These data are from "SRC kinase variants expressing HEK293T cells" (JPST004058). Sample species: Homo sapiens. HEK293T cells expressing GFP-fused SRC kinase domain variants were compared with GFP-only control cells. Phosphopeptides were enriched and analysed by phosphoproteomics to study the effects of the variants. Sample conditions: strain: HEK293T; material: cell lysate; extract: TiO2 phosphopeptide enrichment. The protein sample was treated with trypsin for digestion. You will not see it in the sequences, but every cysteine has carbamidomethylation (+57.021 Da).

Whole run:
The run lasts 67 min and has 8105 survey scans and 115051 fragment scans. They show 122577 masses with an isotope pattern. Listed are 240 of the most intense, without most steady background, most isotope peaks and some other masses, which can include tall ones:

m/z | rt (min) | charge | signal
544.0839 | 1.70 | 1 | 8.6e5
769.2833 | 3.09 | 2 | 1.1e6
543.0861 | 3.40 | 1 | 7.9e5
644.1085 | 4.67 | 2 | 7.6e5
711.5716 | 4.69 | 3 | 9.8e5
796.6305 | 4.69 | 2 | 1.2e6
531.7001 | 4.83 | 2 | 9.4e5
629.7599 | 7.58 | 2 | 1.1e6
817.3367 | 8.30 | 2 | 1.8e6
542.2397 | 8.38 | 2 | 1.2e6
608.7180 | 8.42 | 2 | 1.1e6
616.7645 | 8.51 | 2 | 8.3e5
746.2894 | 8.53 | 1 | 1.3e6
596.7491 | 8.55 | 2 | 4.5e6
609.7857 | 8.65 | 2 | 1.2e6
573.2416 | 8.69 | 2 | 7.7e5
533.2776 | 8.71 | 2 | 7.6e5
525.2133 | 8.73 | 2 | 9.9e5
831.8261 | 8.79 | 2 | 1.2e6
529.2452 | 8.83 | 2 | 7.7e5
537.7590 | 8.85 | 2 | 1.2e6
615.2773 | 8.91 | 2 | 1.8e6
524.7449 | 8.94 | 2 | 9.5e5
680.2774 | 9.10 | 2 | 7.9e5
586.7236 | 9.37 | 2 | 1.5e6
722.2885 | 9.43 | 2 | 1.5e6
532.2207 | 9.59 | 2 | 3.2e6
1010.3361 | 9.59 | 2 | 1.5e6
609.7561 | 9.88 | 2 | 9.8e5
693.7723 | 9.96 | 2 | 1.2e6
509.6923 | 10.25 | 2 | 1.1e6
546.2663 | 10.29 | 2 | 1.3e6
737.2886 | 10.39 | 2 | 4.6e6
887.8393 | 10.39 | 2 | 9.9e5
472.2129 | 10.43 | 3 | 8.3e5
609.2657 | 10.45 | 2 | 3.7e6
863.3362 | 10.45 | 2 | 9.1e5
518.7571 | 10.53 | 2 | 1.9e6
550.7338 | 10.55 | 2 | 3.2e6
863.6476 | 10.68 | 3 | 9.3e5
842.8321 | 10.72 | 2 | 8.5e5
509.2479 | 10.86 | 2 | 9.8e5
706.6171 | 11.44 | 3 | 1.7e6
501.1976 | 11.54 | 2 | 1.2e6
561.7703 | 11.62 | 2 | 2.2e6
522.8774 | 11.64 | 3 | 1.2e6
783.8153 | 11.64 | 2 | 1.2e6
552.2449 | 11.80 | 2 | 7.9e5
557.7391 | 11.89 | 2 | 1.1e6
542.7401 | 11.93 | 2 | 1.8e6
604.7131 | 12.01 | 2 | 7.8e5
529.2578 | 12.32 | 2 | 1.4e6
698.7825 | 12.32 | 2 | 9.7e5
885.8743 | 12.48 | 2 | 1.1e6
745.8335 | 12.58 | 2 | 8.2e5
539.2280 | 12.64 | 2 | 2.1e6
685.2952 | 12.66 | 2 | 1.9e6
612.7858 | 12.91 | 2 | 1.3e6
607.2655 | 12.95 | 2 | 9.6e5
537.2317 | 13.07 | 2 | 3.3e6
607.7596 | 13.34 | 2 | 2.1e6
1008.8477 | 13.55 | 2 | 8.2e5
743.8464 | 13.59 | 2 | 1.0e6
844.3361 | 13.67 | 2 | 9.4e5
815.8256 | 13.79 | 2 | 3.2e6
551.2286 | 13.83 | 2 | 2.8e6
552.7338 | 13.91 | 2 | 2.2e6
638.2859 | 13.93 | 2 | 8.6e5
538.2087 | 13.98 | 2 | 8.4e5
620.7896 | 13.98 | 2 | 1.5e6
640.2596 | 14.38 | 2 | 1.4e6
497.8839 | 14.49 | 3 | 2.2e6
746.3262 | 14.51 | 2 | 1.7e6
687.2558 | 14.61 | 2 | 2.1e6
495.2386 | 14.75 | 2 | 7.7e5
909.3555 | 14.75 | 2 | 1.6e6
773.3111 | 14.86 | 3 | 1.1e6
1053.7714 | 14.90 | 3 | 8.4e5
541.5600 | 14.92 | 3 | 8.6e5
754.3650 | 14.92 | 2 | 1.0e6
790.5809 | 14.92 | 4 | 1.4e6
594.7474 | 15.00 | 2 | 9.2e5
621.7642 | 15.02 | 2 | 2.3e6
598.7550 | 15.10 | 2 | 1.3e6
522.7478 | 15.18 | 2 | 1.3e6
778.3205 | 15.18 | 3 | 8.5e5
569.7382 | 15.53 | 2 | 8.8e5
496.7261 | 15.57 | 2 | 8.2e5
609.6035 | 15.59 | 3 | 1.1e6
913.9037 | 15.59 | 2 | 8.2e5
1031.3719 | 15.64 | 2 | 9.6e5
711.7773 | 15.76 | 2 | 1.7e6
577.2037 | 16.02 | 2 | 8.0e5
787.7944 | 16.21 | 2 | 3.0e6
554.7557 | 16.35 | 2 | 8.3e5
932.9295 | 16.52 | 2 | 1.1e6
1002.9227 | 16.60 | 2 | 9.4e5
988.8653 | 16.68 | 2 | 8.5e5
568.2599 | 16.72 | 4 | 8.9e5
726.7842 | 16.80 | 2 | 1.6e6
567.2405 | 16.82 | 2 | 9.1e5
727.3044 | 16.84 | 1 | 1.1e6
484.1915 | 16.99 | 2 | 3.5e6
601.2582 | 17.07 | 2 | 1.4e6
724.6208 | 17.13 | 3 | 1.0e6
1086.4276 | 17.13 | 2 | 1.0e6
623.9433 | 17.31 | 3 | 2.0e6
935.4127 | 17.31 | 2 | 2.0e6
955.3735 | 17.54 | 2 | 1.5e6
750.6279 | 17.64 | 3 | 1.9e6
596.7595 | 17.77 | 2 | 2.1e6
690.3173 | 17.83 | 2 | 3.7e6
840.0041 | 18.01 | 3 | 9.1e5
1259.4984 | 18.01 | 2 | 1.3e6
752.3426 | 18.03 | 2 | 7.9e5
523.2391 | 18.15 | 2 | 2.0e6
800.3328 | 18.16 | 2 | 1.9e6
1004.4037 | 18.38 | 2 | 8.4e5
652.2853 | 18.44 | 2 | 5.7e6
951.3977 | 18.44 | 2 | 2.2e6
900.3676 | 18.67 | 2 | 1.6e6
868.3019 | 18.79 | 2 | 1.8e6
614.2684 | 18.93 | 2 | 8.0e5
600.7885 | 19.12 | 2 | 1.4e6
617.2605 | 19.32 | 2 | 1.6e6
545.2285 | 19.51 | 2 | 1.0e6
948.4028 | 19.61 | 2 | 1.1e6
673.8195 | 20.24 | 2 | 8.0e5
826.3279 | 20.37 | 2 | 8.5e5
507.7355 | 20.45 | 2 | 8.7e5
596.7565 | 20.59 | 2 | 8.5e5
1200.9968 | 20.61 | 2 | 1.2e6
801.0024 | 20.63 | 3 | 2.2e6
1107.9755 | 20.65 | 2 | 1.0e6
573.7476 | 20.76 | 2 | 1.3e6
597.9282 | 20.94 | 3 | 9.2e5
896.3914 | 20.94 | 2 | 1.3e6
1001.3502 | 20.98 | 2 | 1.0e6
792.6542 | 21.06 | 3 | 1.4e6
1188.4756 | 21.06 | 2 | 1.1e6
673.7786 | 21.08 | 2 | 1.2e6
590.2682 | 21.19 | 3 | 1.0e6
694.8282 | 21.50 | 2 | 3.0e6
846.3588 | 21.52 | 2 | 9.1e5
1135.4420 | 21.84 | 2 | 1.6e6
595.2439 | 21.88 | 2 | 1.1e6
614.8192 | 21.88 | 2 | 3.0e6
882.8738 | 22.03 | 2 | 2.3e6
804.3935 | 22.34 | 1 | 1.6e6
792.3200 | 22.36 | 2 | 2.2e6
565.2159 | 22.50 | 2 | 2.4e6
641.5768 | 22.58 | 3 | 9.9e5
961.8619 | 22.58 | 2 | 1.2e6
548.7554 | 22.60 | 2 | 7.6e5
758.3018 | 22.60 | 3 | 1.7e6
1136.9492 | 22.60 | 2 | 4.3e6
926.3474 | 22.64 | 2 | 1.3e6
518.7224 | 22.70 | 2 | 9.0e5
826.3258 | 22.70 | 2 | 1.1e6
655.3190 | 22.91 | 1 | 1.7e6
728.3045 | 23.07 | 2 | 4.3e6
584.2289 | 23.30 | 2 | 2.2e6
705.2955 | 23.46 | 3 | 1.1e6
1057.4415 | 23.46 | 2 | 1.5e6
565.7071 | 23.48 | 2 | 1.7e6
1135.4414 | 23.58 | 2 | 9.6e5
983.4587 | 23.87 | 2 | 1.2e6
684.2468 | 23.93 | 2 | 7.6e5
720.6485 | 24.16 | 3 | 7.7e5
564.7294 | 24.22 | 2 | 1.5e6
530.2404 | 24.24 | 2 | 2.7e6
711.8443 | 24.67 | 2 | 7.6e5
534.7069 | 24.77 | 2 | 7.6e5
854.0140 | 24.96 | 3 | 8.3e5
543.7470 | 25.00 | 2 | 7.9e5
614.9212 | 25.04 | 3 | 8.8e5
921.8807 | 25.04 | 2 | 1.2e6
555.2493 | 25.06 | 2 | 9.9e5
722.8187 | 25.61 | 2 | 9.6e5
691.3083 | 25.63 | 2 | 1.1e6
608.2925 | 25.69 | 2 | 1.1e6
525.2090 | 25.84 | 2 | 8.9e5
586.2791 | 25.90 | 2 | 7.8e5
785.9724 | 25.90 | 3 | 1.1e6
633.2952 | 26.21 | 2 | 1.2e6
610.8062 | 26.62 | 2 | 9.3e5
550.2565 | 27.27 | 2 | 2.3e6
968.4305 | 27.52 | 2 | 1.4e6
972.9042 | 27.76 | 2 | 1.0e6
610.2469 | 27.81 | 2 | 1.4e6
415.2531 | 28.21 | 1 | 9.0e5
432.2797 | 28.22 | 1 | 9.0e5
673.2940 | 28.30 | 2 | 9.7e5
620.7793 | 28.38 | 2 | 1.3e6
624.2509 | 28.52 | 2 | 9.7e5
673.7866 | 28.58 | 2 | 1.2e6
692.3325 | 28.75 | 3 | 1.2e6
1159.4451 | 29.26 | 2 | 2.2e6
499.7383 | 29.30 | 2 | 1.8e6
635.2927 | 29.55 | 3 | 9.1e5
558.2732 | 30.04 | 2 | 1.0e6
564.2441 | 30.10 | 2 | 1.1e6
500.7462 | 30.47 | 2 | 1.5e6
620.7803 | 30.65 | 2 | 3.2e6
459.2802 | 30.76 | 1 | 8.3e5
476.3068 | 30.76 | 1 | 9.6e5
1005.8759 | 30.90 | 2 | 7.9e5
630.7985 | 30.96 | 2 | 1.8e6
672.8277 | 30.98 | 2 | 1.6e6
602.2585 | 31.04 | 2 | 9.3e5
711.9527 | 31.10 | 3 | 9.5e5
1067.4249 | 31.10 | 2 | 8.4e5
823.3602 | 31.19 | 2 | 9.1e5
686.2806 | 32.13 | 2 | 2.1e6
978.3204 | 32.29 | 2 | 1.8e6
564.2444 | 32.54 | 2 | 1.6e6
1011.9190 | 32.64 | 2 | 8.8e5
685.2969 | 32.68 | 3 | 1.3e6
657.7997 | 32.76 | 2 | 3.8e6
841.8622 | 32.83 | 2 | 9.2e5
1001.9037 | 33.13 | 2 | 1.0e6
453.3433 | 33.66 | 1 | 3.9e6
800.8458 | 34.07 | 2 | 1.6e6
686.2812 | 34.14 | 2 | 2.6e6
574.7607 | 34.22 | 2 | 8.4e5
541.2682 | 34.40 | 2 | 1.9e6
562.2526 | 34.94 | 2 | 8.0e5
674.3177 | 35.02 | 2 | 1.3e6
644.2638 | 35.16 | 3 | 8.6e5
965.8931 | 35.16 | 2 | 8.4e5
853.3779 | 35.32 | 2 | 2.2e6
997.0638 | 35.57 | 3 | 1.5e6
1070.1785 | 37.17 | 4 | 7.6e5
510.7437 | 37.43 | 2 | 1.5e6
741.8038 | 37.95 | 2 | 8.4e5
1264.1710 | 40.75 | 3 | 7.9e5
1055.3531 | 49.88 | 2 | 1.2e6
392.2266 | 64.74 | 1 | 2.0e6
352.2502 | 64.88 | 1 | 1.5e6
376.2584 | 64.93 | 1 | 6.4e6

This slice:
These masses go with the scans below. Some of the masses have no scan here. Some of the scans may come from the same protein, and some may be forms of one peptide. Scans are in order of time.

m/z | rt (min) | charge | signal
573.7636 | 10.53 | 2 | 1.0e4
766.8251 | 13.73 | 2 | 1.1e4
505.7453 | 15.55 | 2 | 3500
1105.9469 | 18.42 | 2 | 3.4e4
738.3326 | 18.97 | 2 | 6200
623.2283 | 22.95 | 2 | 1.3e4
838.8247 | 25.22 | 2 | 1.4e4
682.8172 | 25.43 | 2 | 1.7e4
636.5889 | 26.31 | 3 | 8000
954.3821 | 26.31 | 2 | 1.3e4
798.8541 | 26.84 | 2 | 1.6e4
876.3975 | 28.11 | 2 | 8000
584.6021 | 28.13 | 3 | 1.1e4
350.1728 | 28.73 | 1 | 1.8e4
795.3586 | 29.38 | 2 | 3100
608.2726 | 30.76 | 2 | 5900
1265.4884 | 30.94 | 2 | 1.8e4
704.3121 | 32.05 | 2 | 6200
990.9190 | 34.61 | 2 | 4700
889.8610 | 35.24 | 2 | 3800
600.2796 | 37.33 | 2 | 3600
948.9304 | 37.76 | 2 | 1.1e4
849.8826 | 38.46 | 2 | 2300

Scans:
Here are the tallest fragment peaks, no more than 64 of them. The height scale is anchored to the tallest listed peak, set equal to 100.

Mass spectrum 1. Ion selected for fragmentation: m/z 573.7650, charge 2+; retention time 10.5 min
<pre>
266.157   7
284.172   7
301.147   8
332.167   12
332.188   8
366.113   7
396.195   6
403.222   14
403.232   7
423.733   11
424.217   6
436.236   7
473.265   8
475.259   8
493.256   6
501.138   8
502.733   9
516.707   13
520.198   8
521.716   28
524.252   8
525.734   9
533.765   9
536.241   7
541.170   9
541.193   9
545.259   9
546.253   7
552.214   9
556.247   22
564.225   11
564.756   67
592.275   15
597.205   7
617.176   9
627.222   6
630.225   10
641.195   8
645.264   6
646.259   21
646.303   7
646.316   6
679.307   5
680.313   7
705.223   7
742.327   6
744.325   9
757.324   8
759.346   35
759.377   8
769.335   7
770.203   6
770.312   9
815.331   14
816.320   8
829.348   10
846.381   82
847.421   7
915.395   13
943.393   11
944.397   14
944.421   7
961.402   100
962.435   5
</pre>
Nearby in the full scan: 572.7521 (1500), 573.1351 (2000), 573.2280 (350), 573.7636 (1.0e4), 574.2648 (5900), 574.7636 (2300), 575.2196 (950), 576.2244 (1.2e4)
Marked peaks: 332.188 [y3+], 403.232 [y4+], 646.259 [y5+], 759.346 [y6+], 846.381 [y7+], 961.402 [y8+], 545.259 [y9++], 301.147 [b3+], 815.331 [b7+], 943.393 [b8+], 742.327 [y6-NH3+], 829.348 [y7-NH3+], 536.241 [y9-H2O++], 915.395 [a8+], 564.756 [p-H2O++]
Proposed peptide: GKDSLY[+79.9663]AQGK
Confidence: confident
Other candidates: none close
From: Large ribosomal subunit protein eL42 (RPL36A, P83881)

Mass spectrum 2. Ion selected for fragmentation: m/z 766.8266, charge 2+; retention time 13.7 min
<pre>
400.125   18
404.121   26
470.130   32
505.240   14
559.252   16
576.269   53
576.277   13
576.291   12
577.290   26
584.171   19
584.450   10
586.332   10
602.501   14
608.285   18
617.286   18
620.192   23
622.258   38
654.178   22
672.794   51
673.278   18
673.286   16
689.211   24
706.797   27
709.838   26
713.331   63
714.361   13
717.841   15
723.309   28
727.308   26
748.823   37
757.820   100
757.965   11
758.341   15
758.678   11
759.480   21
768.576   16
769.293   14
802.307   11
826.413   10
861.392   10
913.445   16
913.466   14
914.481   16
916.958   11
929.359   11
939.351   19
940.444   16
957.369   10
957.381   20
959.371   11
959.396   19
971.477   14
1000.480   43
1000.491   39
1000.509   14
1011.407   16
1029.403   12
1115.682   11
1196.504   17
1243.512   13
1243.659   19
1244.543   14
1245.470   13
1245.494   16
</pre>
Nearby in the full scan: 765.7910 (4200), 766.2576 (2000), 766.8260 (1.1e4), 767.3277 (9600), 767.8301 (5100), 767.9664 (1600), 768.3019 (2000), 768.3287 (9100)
Marked peaks: 505.240 [y4+], 576.277 [y5+], 713.331 [y6+], 826.413 [y7+], 913.445 [y8+], 1000.480 [y9+], 1243.512 [y10+], 622.258 [y10++], 672.794 [y11++], 723.309 [y12++], 620.192 [b5+], 957.369 [b8+], 559.252 [y5-NH3+], 689.211 [b6-H2O+], 802.307 [b7-H2O+], 939.351 [b8-H2O+], 717.841 [p-H3PO4++], 757.820 [p-H2O++]
Proposed peptide: STTY[+79.9663]SSLHASENR
Confidence: confident
Other candidates: none close
From: Abnormal spindle-like microcephaly-associated protein (ASPM, Q8IZT6)

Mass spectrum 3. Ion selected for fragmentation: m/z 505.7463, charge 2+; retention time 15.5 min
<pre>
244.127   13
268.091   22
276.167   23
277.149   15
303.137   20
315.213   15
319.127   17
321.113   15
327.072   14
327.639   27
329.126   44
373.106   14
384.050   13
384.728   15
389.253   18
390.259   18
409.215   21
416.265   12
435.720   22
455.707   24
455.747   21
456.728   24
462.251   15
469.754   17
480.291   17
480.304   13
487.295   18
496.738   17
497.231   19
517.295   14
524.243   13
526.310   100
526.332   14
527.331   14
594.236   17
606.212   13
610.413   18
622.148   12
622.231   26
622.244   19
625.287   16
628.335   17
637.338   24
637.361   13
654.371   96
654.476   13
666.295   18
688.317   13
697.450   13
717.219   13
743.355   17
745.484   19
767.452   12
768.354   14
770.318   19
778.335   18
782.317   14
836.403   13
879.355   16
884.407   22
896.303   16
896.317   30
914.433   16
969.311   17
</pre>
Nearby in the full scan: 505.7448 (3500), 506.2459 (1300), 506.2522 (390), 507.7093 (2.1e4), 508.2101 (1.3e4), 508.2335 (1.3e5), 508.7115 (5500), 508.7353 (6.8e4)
Marked peaks: 276.167 [y2+], 389.253 [y3+], 526.310 [y4+], 654.371 [y5+], 767.452 [y6+], 622.244 [b4+], 637.338 [y5-NH3+], 329.126 [a2+], 496.738 [p-H2O++], 497.231 [p-NH3++]
Proposed peptide: Y[+79.9663]IQHLTR
Confidence: confident
Other candidates: none close
From: Eukaryotic translation initiation factor 2-alpha kinase 1 (EIF2AK1, Q9BQI3)

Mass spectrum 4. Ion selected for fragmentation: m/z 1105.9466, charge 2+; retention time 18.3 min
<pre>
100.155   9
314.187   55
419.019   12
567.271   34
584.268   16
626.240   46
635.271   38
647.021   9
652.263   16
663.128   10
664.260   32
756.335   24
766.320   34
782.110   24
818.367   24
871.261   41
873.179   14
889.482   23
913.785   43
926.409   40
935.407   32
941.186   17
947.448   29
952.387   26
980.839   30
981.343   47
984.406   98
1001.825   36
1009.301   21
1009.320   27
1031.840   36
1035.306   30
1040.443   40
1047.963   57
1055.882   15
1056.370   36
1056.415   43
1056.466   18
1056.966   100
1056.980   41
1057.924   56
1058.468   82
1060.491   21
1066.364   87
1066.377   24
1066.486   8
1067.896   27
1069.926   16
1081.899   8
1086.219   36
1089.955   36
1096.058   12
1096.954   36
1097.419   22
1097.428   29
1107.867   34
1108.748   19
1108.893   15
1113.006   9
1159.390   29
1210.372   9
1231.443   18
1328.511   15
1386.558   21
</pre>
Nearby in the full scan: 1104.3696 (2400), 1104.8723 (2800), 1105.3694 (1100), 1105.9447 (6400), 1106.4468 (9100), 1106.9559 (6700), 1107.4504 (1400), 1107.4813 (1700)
Marked peaks: none made
Proposed peptide: unknown

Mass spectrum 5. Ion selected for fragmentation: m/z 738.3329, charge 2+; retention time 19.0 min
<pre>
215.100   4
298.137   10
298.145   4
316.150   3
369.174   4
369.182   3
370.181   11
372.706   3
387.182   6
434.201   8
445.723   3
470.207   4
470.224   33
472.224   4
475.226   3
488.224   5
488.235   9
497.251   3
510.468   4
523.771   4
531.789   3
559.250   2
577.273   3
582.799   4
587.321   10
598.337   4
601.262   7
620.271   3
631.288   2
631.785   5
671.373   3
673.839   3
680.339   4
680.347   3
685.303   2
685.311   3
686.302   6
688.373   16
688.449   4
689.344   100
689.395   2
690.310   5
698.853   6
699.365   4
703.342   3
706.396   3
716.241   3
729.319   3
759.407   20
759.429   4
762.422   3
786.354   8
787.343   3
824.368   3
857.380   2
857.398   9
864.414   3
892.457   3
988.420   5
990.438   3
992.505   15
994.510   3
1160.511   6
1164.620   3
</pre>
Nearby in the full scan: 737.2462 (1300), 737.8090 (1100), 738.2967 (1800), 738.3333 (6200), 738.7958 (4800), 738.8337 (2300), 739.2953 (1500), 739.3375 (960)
Marked peaks: 685.303 [y6+], 786.354 [y7+], 857.380 [y8+], 988.420 [y9+], 1160.511 [y11+], 631.288 [y12++], 215.100 [b2+], 316.150 [b3+], 387.182 [b4+], 488.235 [b5+], 690.310 [b7+], 587.321 [y6-H3PO4+], 688.373 [y7-H3PO4+], 759.407 [y8-H3PO4+], 445.723 [y9-H3PO4++], 298.137 [b3-H2O+], 369.174 [b4-H2O+], 470.224 [b5-H2O+], 601.262 [b6-H2O+], 689.344 [p-H3PO4++], 729.319 [p-H2O++]
Proposed peptide: [+42.0106]-ATTATMATSGS[+79.9663]ARK
Confidence: leaning
Other candidates: [+42.0106]-ATTATMATS[+79.9663]GSARK, doubtful
From: Eukaryotic initiation factor 4A-III (EIF4A3, P38919)

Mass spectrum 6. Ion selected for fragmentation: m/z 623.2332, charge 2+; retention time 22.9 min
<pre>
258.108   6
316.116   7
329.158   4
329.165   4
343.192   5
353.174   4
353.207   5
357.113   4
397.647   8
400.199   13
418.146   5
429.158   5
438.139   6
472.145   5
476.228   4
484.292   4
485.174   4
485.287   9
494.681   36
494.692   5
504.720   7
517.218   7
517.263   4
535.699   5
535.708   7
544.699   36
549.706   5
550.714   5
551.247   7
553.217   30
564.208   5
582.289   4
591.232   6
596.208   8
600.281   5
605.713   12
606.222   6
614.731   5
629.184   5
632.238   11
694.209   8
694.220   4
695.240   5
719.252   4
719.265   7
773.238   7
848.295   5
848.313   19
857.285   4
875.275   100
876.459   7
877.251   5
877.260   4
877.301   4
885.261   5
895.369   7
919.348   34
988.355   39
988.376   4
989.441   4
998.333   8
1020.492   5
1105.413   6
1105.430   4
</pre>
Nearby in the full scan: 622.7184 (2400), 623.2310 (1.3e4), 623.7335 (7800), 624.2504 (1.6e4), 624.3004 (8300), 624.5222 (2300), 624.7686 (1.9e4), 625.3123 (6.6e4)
Marked peaks: 418.146 [y2+], 517.218 [y3+], 632.238 [y4+], 875.275 [y5+], 438.139 [y5++], 988.355 [y6+], 494.681 [y6++], 258.108 [b2+], 549.706 [y7-H2O++], 596.208 [b4-H2O+], 343.192 [a3+], 472.145 [int IY[+79.9663]D], 485.174 [int QIY[+79.9663]]
Proposed peptide: EQIY[+79.9663]DVY[+79.9663]R
Confidence: confident
Other candidates: none close
From: Eukaryotic initiation factor 4A-III (EIF4A3, P38919)

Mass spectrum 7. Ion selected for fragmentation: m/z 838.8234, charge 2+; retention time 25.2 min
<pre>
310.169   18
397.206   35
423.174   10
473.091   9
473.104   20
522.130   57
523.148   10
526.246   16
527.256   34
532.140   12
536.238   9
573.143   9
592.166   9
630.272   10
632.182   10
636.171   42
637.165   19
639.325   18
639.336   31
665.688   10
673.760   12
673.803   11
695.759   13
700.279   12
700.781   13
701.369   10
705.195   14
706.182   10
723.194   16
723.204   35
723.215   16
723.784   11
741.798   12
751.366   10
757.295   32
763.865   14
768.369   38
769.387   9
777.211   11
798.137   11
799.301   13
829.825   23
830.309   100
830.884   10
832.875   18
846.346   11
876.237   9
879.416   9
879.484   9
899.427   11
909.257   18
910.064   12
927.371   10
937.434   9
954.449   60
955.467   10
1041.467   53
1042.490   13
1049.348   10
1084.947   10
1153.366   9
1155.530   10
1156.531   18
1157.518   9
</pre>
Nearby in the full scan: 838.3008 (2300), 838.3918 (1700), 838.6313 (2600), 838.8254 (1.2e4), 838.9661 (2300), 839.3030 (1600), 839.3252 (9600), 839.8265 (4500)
Marked peaks: 397.206 [y3+], 526.246 [y4+], 639.336 [y5+], 768.369 [y6+], 954.449 [y8+], 1041.467 [y9+], 1155.530 [y10+], 757.295 [y12++], 522.130 [b3+], 636.171 [b4+], 723.204 [b5+], 909.257 [b7+], 879.416 [y7-H2O+], 705.195 [b5-H2O+], 706.182 [b5-NH3+], 829.825 [p-H2O++], 830.309 [p-NH3++], 473.104 [int DY[+79.9663]N]
Proposed peptide: YDY[+79.9663]NSGEELESYK
Confidence: leaning
Other candidates: Y[+79.9663]DYNSGEELESYK, doubtful
From: Serine-threonine kinase receptor-associated protein (STRAP, Q9Y3F4)

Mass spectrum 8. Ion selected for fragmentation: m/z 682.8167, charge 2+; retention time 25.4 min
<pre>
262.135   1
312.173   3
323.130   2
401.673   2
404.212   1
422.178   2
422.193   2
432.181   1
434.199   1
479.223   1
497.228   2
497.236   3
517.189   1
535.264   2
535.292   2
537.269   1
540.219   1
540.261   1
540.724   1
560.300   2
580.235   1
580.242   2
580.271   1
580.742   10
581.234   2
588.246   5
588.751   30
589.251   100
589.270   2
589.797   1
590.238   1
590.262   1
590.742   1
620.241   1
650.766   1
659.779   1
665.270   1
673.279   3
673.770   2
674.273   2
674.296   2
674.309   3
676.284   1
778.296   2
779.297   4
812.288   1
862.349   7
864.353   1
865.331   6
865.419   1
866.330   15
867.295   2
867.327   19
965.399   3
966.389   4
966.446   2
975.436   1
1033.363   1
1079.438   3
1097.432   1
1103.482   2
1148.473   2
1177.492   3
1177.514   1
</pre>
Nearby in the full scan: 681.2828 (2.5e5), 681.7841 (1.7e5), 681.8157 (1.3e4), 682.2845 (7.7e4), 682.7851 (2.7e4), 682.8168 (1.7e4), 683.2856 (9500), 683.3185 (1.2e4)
Marked peaks: 262.135 [y2+], 560.300 [y5+], 676.284 [b4+], 862.349 [b6+], 975.436 [b7+], 1103.482 [b8+], 479.223 [b7-H2O++], 674.296 [p-NH3++]
Proposed peptide: RLYY[+79.9663]EGLQDK
Confidence: leaning
Other candidates: RLY[+79.9663]YEGLQDK, doubtful
From: Hepatocyte growth factor-regulated tyrosine kinase substrate (HGS, O14964)

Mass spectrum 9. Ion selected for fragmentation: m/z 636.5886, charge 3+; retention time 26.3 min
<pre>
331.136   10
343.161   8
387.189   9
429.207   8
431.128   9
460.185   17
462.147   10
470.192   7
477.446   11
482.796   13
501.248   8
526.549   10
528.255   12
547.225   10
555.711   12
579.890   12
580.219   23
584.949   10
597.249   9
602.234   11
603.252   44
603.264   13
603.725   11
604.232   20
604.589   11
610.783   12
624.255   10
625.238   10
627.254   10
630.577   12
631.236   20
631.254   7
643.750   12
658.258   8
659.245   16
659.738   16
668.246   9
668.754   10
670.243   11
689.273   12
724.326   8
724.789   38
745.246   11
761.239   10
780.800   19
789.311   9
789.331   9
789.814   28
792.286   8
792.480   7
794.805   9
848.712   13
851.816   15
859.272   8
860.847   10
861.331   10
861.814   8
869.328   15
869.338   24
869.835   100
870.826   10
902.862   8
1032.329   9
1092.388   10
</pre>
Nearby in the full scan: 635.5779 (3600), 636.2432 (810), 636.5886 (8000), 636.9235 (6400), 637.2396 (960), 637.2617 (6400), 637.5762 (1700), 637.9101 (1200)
Marked peaks: 792.286 [y6+], 603.725 [y9++], 668.246 [y10++], 724.789 [y11++], 789.311 [y12++], 869.328 [y13++], 579.890 [y13+++], 460.185 [b4+], 659.245 [y10-H2O++], 659.738 [y10-NH3++], 780.800 [y12-NH3++], 630.577 [p-H2O+++], 580.219 [y13+++ 13C], 668.754 [y10++ 13C]
Proposed peptide: GICELENYHY[+79.9663]GEESK
Confidence: fairly confident
Other candidates: GICELENY[+79.9663]HYGEESK, doubtful
From: Cyclin-dependent kinase 2-interacting protein (CINP, Q9BW66)

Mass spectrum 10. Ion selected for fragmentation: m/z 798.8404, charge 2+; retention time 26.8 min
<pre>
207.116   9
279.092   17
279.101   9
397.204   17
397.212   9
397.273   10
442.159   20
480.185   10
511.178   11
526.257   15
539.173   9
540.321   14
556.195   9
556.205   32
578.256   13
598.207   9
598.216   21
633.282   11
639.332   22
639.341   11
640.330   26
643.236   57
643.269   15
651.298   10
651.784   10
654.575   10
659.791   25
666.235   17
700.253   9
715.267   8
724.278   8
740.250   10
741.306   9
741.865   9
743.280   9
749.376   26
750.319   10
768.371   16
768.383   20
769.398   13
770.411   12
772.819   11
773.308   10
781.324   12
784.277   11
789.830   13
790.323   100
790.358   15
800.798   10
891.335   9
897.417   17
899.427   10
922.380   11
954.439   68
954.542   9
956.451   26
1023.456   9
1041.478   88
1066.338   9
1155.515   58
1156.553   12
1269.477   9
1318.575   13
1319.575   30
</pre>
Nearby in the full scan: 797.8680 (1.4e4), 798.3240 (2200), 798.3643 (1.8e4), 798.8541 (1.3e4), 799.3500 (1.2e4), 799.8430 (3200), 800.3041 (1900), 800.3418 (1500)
Marked peaks: 397.212 [y3+], 526.257 [y4+], 639.332 [y5+], 768.383 [y6+], 897.417 [y7+], 954.439 [y8+], 1041.478 [y9+], 1155.515 [y10+], 578.256 [y10++], 1318.575 [y11+], 659.791 [y11++], 279.101 [b2+], 442.159 [b3+], 556.205 [b4+], 643.236 [b5+], 700.253 [b6+], 1023.456 [y9-H2O+], 539.173 [b4-NH3+], 1269.477 [b11-H2O+], 789.830 [p-H2O++], 790.323 [p-NH3++]
Proposed peptide: YDYNSGEELESYK
Confidence: confident
Other candidates: none close
From: Serine-threonine kinase receptor-associated protein (STRAP, Q9Y3F4)

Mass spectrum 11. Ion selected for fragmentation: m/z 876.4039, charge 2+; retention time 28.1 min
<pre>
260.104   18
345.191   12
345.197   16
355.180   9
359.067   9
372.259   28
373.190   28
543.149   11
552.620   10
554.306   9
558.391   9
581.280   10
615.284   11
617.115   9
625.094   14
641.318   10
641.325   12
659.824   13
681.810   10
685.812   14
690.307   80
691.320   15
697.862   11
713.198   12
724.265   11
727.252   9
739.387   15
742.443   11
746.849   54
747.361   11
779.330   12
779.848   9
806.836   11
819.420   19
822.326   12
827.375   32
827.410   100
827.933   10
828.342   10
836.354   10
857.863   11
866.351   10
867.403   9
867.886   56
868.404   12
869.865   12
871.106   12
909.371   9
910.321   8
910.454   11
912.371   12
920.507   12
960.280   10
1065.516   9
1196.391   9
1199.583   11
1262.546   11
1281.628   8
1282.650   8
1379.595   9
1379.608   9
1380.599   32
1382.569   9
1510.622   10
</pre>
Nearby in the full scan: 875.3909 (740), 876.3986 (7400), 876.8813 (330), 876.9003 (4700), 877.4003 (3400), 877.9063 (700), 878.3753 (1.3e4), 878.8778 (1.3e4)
Marked peaks: 372.259 [y3+], 742.443 [y7+], 1379.608 [y12+], 690.307 [y12++], 746.849 [y13++], 260.104 [b2+], 373.190 [b3+], 1281.628 [y12-H3PO4+], 641.318 [y12-H3PO4++], 697.862 [y13-H3PO4++], 355.180 [b3-H2O+], 581.280 [b5-H2O+], 912.371 [b8-H3PO4+], 345.197 [a3+], 827.410 [p-H3PO4++], 867.886 [p-NH3++]
Proposed peptide: CVLPEEDS[+79.9663]GELAKPK
Confidence: fairly confident
Other candidates: none close
From: Serine-threonine kinase receptor-associated protein (STRAP, Q9Y3F4)

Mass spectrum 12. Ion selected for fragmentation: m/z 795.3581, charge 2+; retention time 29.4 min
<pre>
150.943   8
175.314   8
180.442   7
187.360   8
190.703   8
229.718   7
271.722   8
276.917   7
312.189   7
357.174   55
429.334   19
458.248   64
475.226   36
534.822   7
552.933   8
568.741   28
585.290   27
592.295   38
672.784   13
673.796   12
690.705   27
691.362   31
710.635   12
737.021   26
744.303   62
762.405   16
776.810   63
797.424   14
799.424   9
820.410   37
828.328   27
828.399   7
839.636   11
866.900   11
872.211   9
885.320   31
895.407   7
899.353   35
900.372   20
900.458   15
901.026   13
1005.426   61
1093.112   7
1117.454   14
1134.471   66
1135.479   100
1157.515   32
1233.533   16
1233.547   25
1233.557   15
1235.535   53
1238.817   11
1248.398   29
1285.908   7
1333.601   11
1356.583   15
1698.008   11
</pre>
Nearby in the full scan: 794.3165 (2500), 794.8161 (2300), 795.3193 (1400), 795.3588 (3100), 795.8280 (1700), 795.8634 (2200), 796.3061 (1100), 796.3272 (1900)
Marked peaks: 592.295 [y5+], 691.362 [y6+], 762.405 [y7+], 1005.426 [y8+], 1134.471 [y9+], 1233.533 [y10+], 357.174 [b4+], 585.290 [b6+], 828.328 [b7+], 899.353 [b8+], 1356.583 [b12+], 1117.454 [y9-NH3+]
Proposed peptide: GAEVVEY[+79.9663]AVTQESK
Confidence: confident
Other candidates: none close
From: Coilin (COIL, P38432)

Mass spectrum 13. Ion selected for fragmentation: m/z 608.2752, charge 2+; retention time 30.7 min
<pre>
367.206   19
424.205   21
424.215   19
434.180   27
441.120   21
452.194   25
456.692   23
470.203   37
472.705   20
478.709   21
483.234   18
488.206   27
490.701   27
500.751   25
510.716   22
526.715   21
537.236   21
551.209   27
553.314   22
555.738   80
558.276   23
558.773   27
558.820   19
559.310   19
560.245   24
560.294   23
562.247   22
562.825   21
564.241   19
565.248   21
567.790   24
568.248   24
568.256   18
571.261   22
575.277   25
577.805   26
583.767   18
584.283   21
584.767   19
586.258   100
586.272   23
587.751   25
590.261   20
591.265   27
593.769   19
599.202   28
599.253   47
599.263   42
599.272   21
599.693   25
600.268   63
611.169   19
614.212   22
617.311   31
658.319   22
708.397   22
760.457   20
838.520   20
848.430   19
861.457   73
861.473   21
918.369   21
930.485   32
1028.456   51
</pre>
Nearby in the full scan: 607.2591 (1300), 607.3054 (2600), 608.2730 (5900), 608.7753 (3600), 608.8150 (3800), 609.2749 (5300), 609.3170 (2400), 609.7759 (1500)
Marked peaks: 617.311 [y5+], 470.203 [b3+], 599.253 [b4+], 452.194 [b3-H2O+], 599.272 [p-H2O++]
Proposed peptide: IY[+79.9663]LEPPTM[+15.9949]R
Confidence: fairly confident
Other candidates: none close
From: Golgi phosphoprotein 3-like (GOLPH3L, Q9H4A5)

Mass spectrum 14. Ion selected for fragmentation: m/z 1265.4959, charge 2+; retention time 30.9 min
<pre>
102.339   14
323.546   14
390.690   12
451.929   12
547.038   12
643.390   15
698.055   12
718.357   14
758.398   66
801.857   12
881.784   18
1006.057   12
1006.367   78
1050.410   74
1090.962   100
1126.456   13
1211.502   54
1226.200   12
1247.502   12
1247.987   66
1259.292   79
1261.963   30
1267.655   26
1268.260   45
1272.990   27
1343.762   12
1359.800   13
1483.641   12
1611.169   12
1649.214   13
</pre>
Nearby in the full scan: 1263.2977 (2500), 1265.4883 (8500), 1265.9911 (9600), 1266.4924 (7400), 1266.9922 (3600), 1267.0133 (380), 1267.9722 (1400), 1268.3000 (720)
Marked peaks: none made
Proposed peptide: no confident match

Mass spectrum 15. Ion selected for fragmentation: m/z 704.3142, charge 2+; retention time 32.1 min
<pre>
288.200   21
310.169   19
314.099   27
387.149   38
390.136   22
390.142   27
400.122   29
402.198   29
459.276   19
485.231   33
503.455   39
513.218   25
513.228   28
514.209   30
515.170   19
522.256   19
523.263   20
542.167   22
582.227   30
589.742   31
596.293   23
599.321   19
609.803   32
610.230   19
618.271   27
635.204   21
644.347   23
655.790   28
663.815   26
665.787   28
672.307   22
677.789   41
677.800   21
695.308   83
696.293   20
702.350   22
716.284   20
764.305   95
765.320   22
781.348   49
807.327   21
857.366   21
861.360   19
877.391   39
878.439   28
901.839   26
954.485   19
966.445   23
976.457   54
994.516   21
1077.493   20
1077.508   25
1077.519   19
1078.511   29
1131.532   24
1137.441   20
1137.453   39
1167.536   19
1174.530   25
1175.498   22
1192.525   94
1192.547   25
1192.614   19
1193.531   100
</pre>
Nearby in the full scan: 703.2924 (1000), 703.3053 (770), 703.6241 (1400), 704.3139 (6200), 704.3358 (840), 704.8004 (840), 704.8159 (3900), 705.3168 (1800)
Marked peaks: 390.142 [y2+], 764.305 [y5+], 877.391 [y6+], 976.457 [y7+], 1077.508 [y8+], 1192.525 [y9+], 1174.530 [y9-H2O+], 1175.498 [y9-NH3+], 314.099 [b3-NH3+], 513.228 [b5-H2O+], 514.209 [b5-NH3+], 954.485 [b9-CH4SO+], 695.308 [p-H2O++], 1078.511 [y8+ 13C], 1193.531 [y9+ 13C]
Proposed peptide: SQDTVLM[+15.9949]NLY[+79.9663]K
Confidence: confident
Other candidates: none close
From: Pre-rRNA-processing protein TSR1 homolog (TSR1, Q2NL82)

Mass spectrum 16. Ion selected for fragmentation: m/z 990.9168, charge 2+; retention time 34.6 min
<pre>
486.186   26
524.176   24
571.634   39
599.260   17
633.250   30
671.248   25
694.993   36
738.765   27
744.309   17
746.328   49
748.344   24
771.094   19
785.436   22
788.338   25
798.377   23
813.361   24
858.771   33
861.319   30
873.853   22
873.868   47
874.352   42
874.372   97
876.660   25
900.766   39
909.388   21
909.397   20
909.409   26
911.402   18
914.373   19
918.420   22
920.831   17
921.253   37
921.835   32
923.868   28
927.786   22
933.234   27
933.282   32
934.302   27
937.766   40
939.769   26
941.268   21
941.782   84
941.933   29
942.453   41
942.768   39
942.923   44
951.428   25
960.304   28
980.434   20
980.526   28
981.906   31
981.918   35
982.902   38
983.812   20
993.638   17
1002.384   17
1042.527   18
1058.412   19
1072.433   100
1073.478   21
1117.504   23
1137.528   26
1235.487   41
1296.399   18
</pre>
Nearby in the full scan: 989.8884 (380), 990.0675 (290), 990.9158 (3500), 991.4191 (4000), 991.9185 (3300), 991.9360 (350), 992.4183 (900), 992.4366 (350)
Marked peaks: 914.373 [y8+], 1072.433 [y10+], 1235.487 [y11+], 873.868 [y16++], 633.250 [b6+], 746.328 [b7+], 909.397 [b8+], 980.434 [b9+], 1137.528 [y11-H3PO4+], 941.933 [p-H3PO4++], 981.906 [p-H2O++], 874.372 [y16++ 13C]
Proposed peptide: FSPDGELYASGS[+79.9663]EDGTLR
Confidence: tentative
Other candidates: FSPDGELYASGSEDGT[+79.9663]LR, doubtful; FSPDGELYAS[+79.9663]GSEDGTLR, doubtful
From: Serine-threonine kinase receptor-associated protein (STRAP, Q9Y3F4)

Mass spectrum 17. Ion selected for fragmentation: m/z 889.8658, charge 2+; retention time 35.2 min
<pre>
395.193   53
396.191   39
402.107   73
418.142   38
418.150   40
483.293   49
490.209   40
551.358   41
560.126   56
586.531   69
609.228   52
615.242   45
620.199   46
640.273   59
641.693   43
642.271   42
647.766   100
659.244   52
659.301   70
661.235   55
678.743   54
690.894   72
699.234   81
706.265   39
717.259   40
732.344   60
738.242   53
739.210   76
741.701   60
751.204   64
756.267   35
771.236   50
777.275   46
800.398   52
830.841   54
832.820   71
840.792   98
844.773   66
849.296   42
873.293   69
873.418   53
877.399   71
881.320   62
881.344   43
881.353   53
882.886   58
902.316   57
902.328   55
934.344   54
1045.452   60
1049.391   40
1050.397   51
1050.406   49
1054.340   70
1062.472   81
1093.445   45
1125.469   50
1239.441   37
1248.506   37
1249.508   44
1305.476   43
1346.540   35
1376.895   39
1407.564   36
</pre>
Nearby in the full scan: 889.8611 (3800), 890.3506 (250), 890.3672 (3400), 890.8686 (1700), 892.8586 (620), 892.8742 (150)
Marked peaks: 418.150 [y2+], 659.301 [y4+], 877.399 [y6+], 1062.472 [y8+], 717.259 [b6+], 902.328 [b8+], 1049.391 [b9+], 1248.506 [b11+], 642.271 [y4-NH3+], 1045.452 [y8-NH3+], 699.234 [b6-H2O+], 756.267 [b7-H2O+], 881.353 [p-NH3++], 402.107 [int TY[+79.9663]G], 1050.397 [b9+ 13C], 1249.508 [b11+ 13C]
Proposed peptide: SGDITY[+79.9663]GQFAQLY[+79.9663]R
Confidence: fairly confident
Other candidates: none close
From: 1-phosphatidylinositol 4,5-bisphosphate phosphodiesterase gamma-1 (PLCG1, P19174)

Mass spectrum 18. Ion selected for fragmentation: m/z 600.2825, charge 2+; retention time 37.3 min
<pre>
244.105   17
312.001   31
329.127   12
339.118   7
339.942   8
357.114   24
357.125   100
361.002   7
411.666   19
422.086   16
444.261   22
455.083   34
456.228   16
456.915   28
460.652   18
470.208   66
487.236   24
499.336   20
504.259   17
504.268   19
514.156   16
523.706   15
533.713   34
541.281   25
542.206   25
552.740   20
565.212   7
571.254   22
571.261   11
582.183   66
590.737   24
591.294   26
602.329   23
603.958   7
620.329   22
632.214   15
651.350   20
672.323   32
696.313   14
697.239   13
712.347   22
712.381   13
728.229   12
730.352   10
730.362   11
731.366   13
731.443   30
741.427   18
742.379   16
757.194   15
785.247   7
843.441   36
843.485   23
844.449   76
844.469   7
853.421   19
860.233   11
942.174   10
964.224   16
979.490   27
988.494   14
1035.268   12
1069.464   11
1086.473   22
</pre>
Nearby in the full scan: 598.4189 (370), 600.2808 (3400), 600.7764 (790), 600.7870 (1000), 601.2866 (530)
Marked peaks: 504.259 [y4+], 730.352 [y6+], 843.441 [y7+], 1086.473 [y8+], 357.125 [b2+], 470.208 [b3+], 696.313 [b5+], 487.236 [y4-NH3+], 712.347 [y6-H2O+], 329.127 [a2+]
Proposed peptide: IY[+79.9663]LEPPTMR
Confidence: confident
Other candidates: none close
From: Golgi phosphoprotein 3-like (GOLPH3L, Q9H4A5)

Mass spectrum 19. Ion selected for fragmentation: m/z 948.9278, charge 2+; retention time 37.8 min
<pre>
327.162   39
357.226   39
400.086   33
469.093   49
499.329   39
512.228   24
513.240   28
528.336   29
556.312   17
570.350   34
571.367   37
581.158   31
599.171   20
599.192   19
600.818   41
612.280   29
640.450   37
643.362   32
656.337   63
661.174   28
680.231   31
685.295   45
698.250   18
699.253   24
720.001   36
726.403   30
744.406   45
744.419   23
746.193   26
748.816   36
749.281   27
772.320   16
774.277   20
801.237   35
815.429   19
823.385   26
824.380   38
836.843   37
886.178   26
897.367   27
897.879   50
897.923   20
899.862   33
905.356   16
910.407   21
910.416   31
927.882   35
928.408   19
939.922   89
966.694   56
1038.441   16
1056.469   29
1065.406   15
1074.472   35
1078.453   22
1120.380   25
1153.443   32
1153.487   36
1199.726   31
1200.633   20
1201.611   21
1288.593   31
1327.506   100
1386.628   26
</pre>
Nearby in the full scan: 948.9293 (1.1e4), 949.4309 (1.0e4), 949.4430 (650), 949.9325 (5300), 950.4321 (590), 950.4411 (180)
Marked peaks: 512.228 [y4+], 823.385 [y7+], 910.416 [y8+], 1153.443 [y9+], 1327.506 [y11+], 570.350 [b5+], 744.419 [b7+], 1074.472 [b9+], 726.403 [b7-H2O+], 1056.469 [b9-H2O+], 939.922 [p-H2O++]
Proposed peptide: LLELTSSY[+79.9663]SPDVSDYK
Confidence: fairly confident
Other candidates: none close
From: Coilin (COIL, P38432)

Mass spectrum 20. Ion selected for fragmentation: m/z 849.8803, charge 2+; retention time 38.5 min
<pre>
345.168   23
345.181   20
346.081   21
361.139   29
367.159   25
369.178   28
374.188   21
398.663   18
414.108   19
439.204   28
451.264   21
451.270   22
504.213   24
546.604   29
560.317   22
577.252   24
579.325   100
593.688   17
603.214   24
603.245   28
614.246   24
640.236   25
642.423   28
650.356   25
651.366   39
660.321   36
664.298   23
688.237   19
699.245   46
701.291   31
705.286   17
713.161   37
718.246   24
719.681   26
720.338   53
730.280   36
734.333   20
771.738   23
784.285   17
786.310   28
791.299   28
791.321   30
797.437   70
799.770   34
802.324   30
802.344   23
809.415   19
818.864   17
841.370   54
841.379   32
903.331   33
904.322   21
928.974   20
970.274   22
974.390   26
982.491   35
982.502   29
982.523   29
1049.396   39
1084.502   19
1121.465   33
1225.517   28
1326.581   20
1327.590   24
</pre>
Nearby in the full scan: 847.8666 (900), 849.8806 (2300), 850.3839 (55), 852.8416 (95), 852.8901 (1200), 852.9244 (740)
Relative to scan 17, the neutral mass is about 79.97 Da lighter. The peaks in common include scan 17's b9+. Shifted by that mass: that scan's y4+ to 579.325, y6+ to 797.437, y8+ to 982.502.
Marked peaks: 451.264 [y3+], 579.325 [y4+], 650.356 [y5+], 797.437 [y6+], 982.502 [y8+], 1225.517 [y9+], 1326.581 [y10+], 720.338 [y11++], 1049.396 [b9+], 699.245 [b6-H2O+], 841.370 [p-NH3++], 1327.590 [y10+ 13C]
Proposed peptide: SGDITY[+79.9663]GQFAQLYR
Confidence: leaning
Other candidates: SGDIT[+79.9663]YGQFAQLYR, doubtful
From: 1-phosphatidylinositol 4,5-bisphosphate phosphodiesterase gamma-1 (PLCG1, P19174)

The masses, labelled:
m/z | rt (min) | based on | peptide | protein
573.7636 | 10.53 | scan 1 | GKDSLY[+79.9663]AQGK | RPL36A
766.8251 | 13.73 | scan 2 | STTY[+79.9663]SSLHASENR | ASPM
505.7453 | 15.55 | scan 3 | Y[+79.9663]IQHLTR | EIF2AK1
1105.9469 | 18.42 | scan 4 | unknown | -
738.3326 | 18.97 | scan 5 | [+42.0106]-ATTATMATSGS[+79.9663]ARK (site uncertain) | EIF4A3
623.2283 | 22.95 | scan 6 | EQIY[+79.9663]DVY[+79.9663]R | EIF4A3
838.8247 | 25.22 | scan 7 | YDY[+79.9663]NSGEELESYK (site uncertain) | STRAP
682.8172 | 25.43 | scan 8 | RLYY[+79.9663]EGLQDK (site uncertain) | HGS
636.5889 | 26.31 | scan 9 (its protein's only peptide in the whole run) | GICELENYHY[+79.9663]GEESK (site uncertain) | CINP (rests on one peptide)
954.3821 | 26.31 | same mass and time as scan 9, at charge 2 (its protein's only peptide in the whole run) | GICELENYHY[+79.9663]GEESK (site uncertain) | CINP (rests on one peptide)
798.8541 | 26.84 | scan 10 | YDYNSGEELESYK | STRAP
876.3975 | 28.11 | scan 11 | CVLPEEDS[+79.9663]GELAKPK | STRAP
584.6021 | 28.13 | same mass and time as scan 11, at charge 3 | CVLPEEDS[+79.9663]GELAKPK | STRAP
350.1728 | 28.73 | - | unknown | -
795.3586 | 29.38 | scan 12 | GAEVVEY[+79.9663]AVTQESK | COIL
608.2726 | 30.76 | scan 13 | IY[+79.9663]LEPPTM[+15.9949]R | GOLPH3L
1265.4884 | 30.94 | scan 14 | unknown | -
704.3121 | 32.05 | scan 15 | SQDTVLM[+15.9949]NLY[+79.9663]K | TSR1
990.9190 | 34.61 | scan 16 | FSPDGELYASGS[+79.9663]EDGTLR (site uncertain) | STRAP
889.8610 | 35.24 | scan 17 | SGDITY[+79.9663]GQFAQLY[+79.9663]R | PLCG1
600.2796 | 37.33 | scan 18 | IY[+79.9663]LEPPTMR | GOLPH3L
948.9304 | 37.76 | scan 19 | LLELTSSY[+79.9663]SPDVSDYK | COIL
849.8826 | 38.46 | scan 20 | SGDITY[+79.9663]GQFAQLYR (site uncertain) | PLCG1

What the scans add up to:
- Scans 5 and 6: 2 peptides of Eukaryotic initiation factor 4A-III (EIF4A3, P38919). These scans cover residues 2-15 and 199-206 of its 411 residues.
- Scans 7, 10, 11 and 16: 3 peptides of Serine-threonine kinase receptor-associated protein (STRAP, Q9Y3F4). These scans cover residues 250-262, 273-290 and 305-319 of its 350 residues.
- Scans 12 and 19: 2 peptides of Coilin (COIL, P38432). These scans cover residues 481-496 and 536-549 of its 576 residues.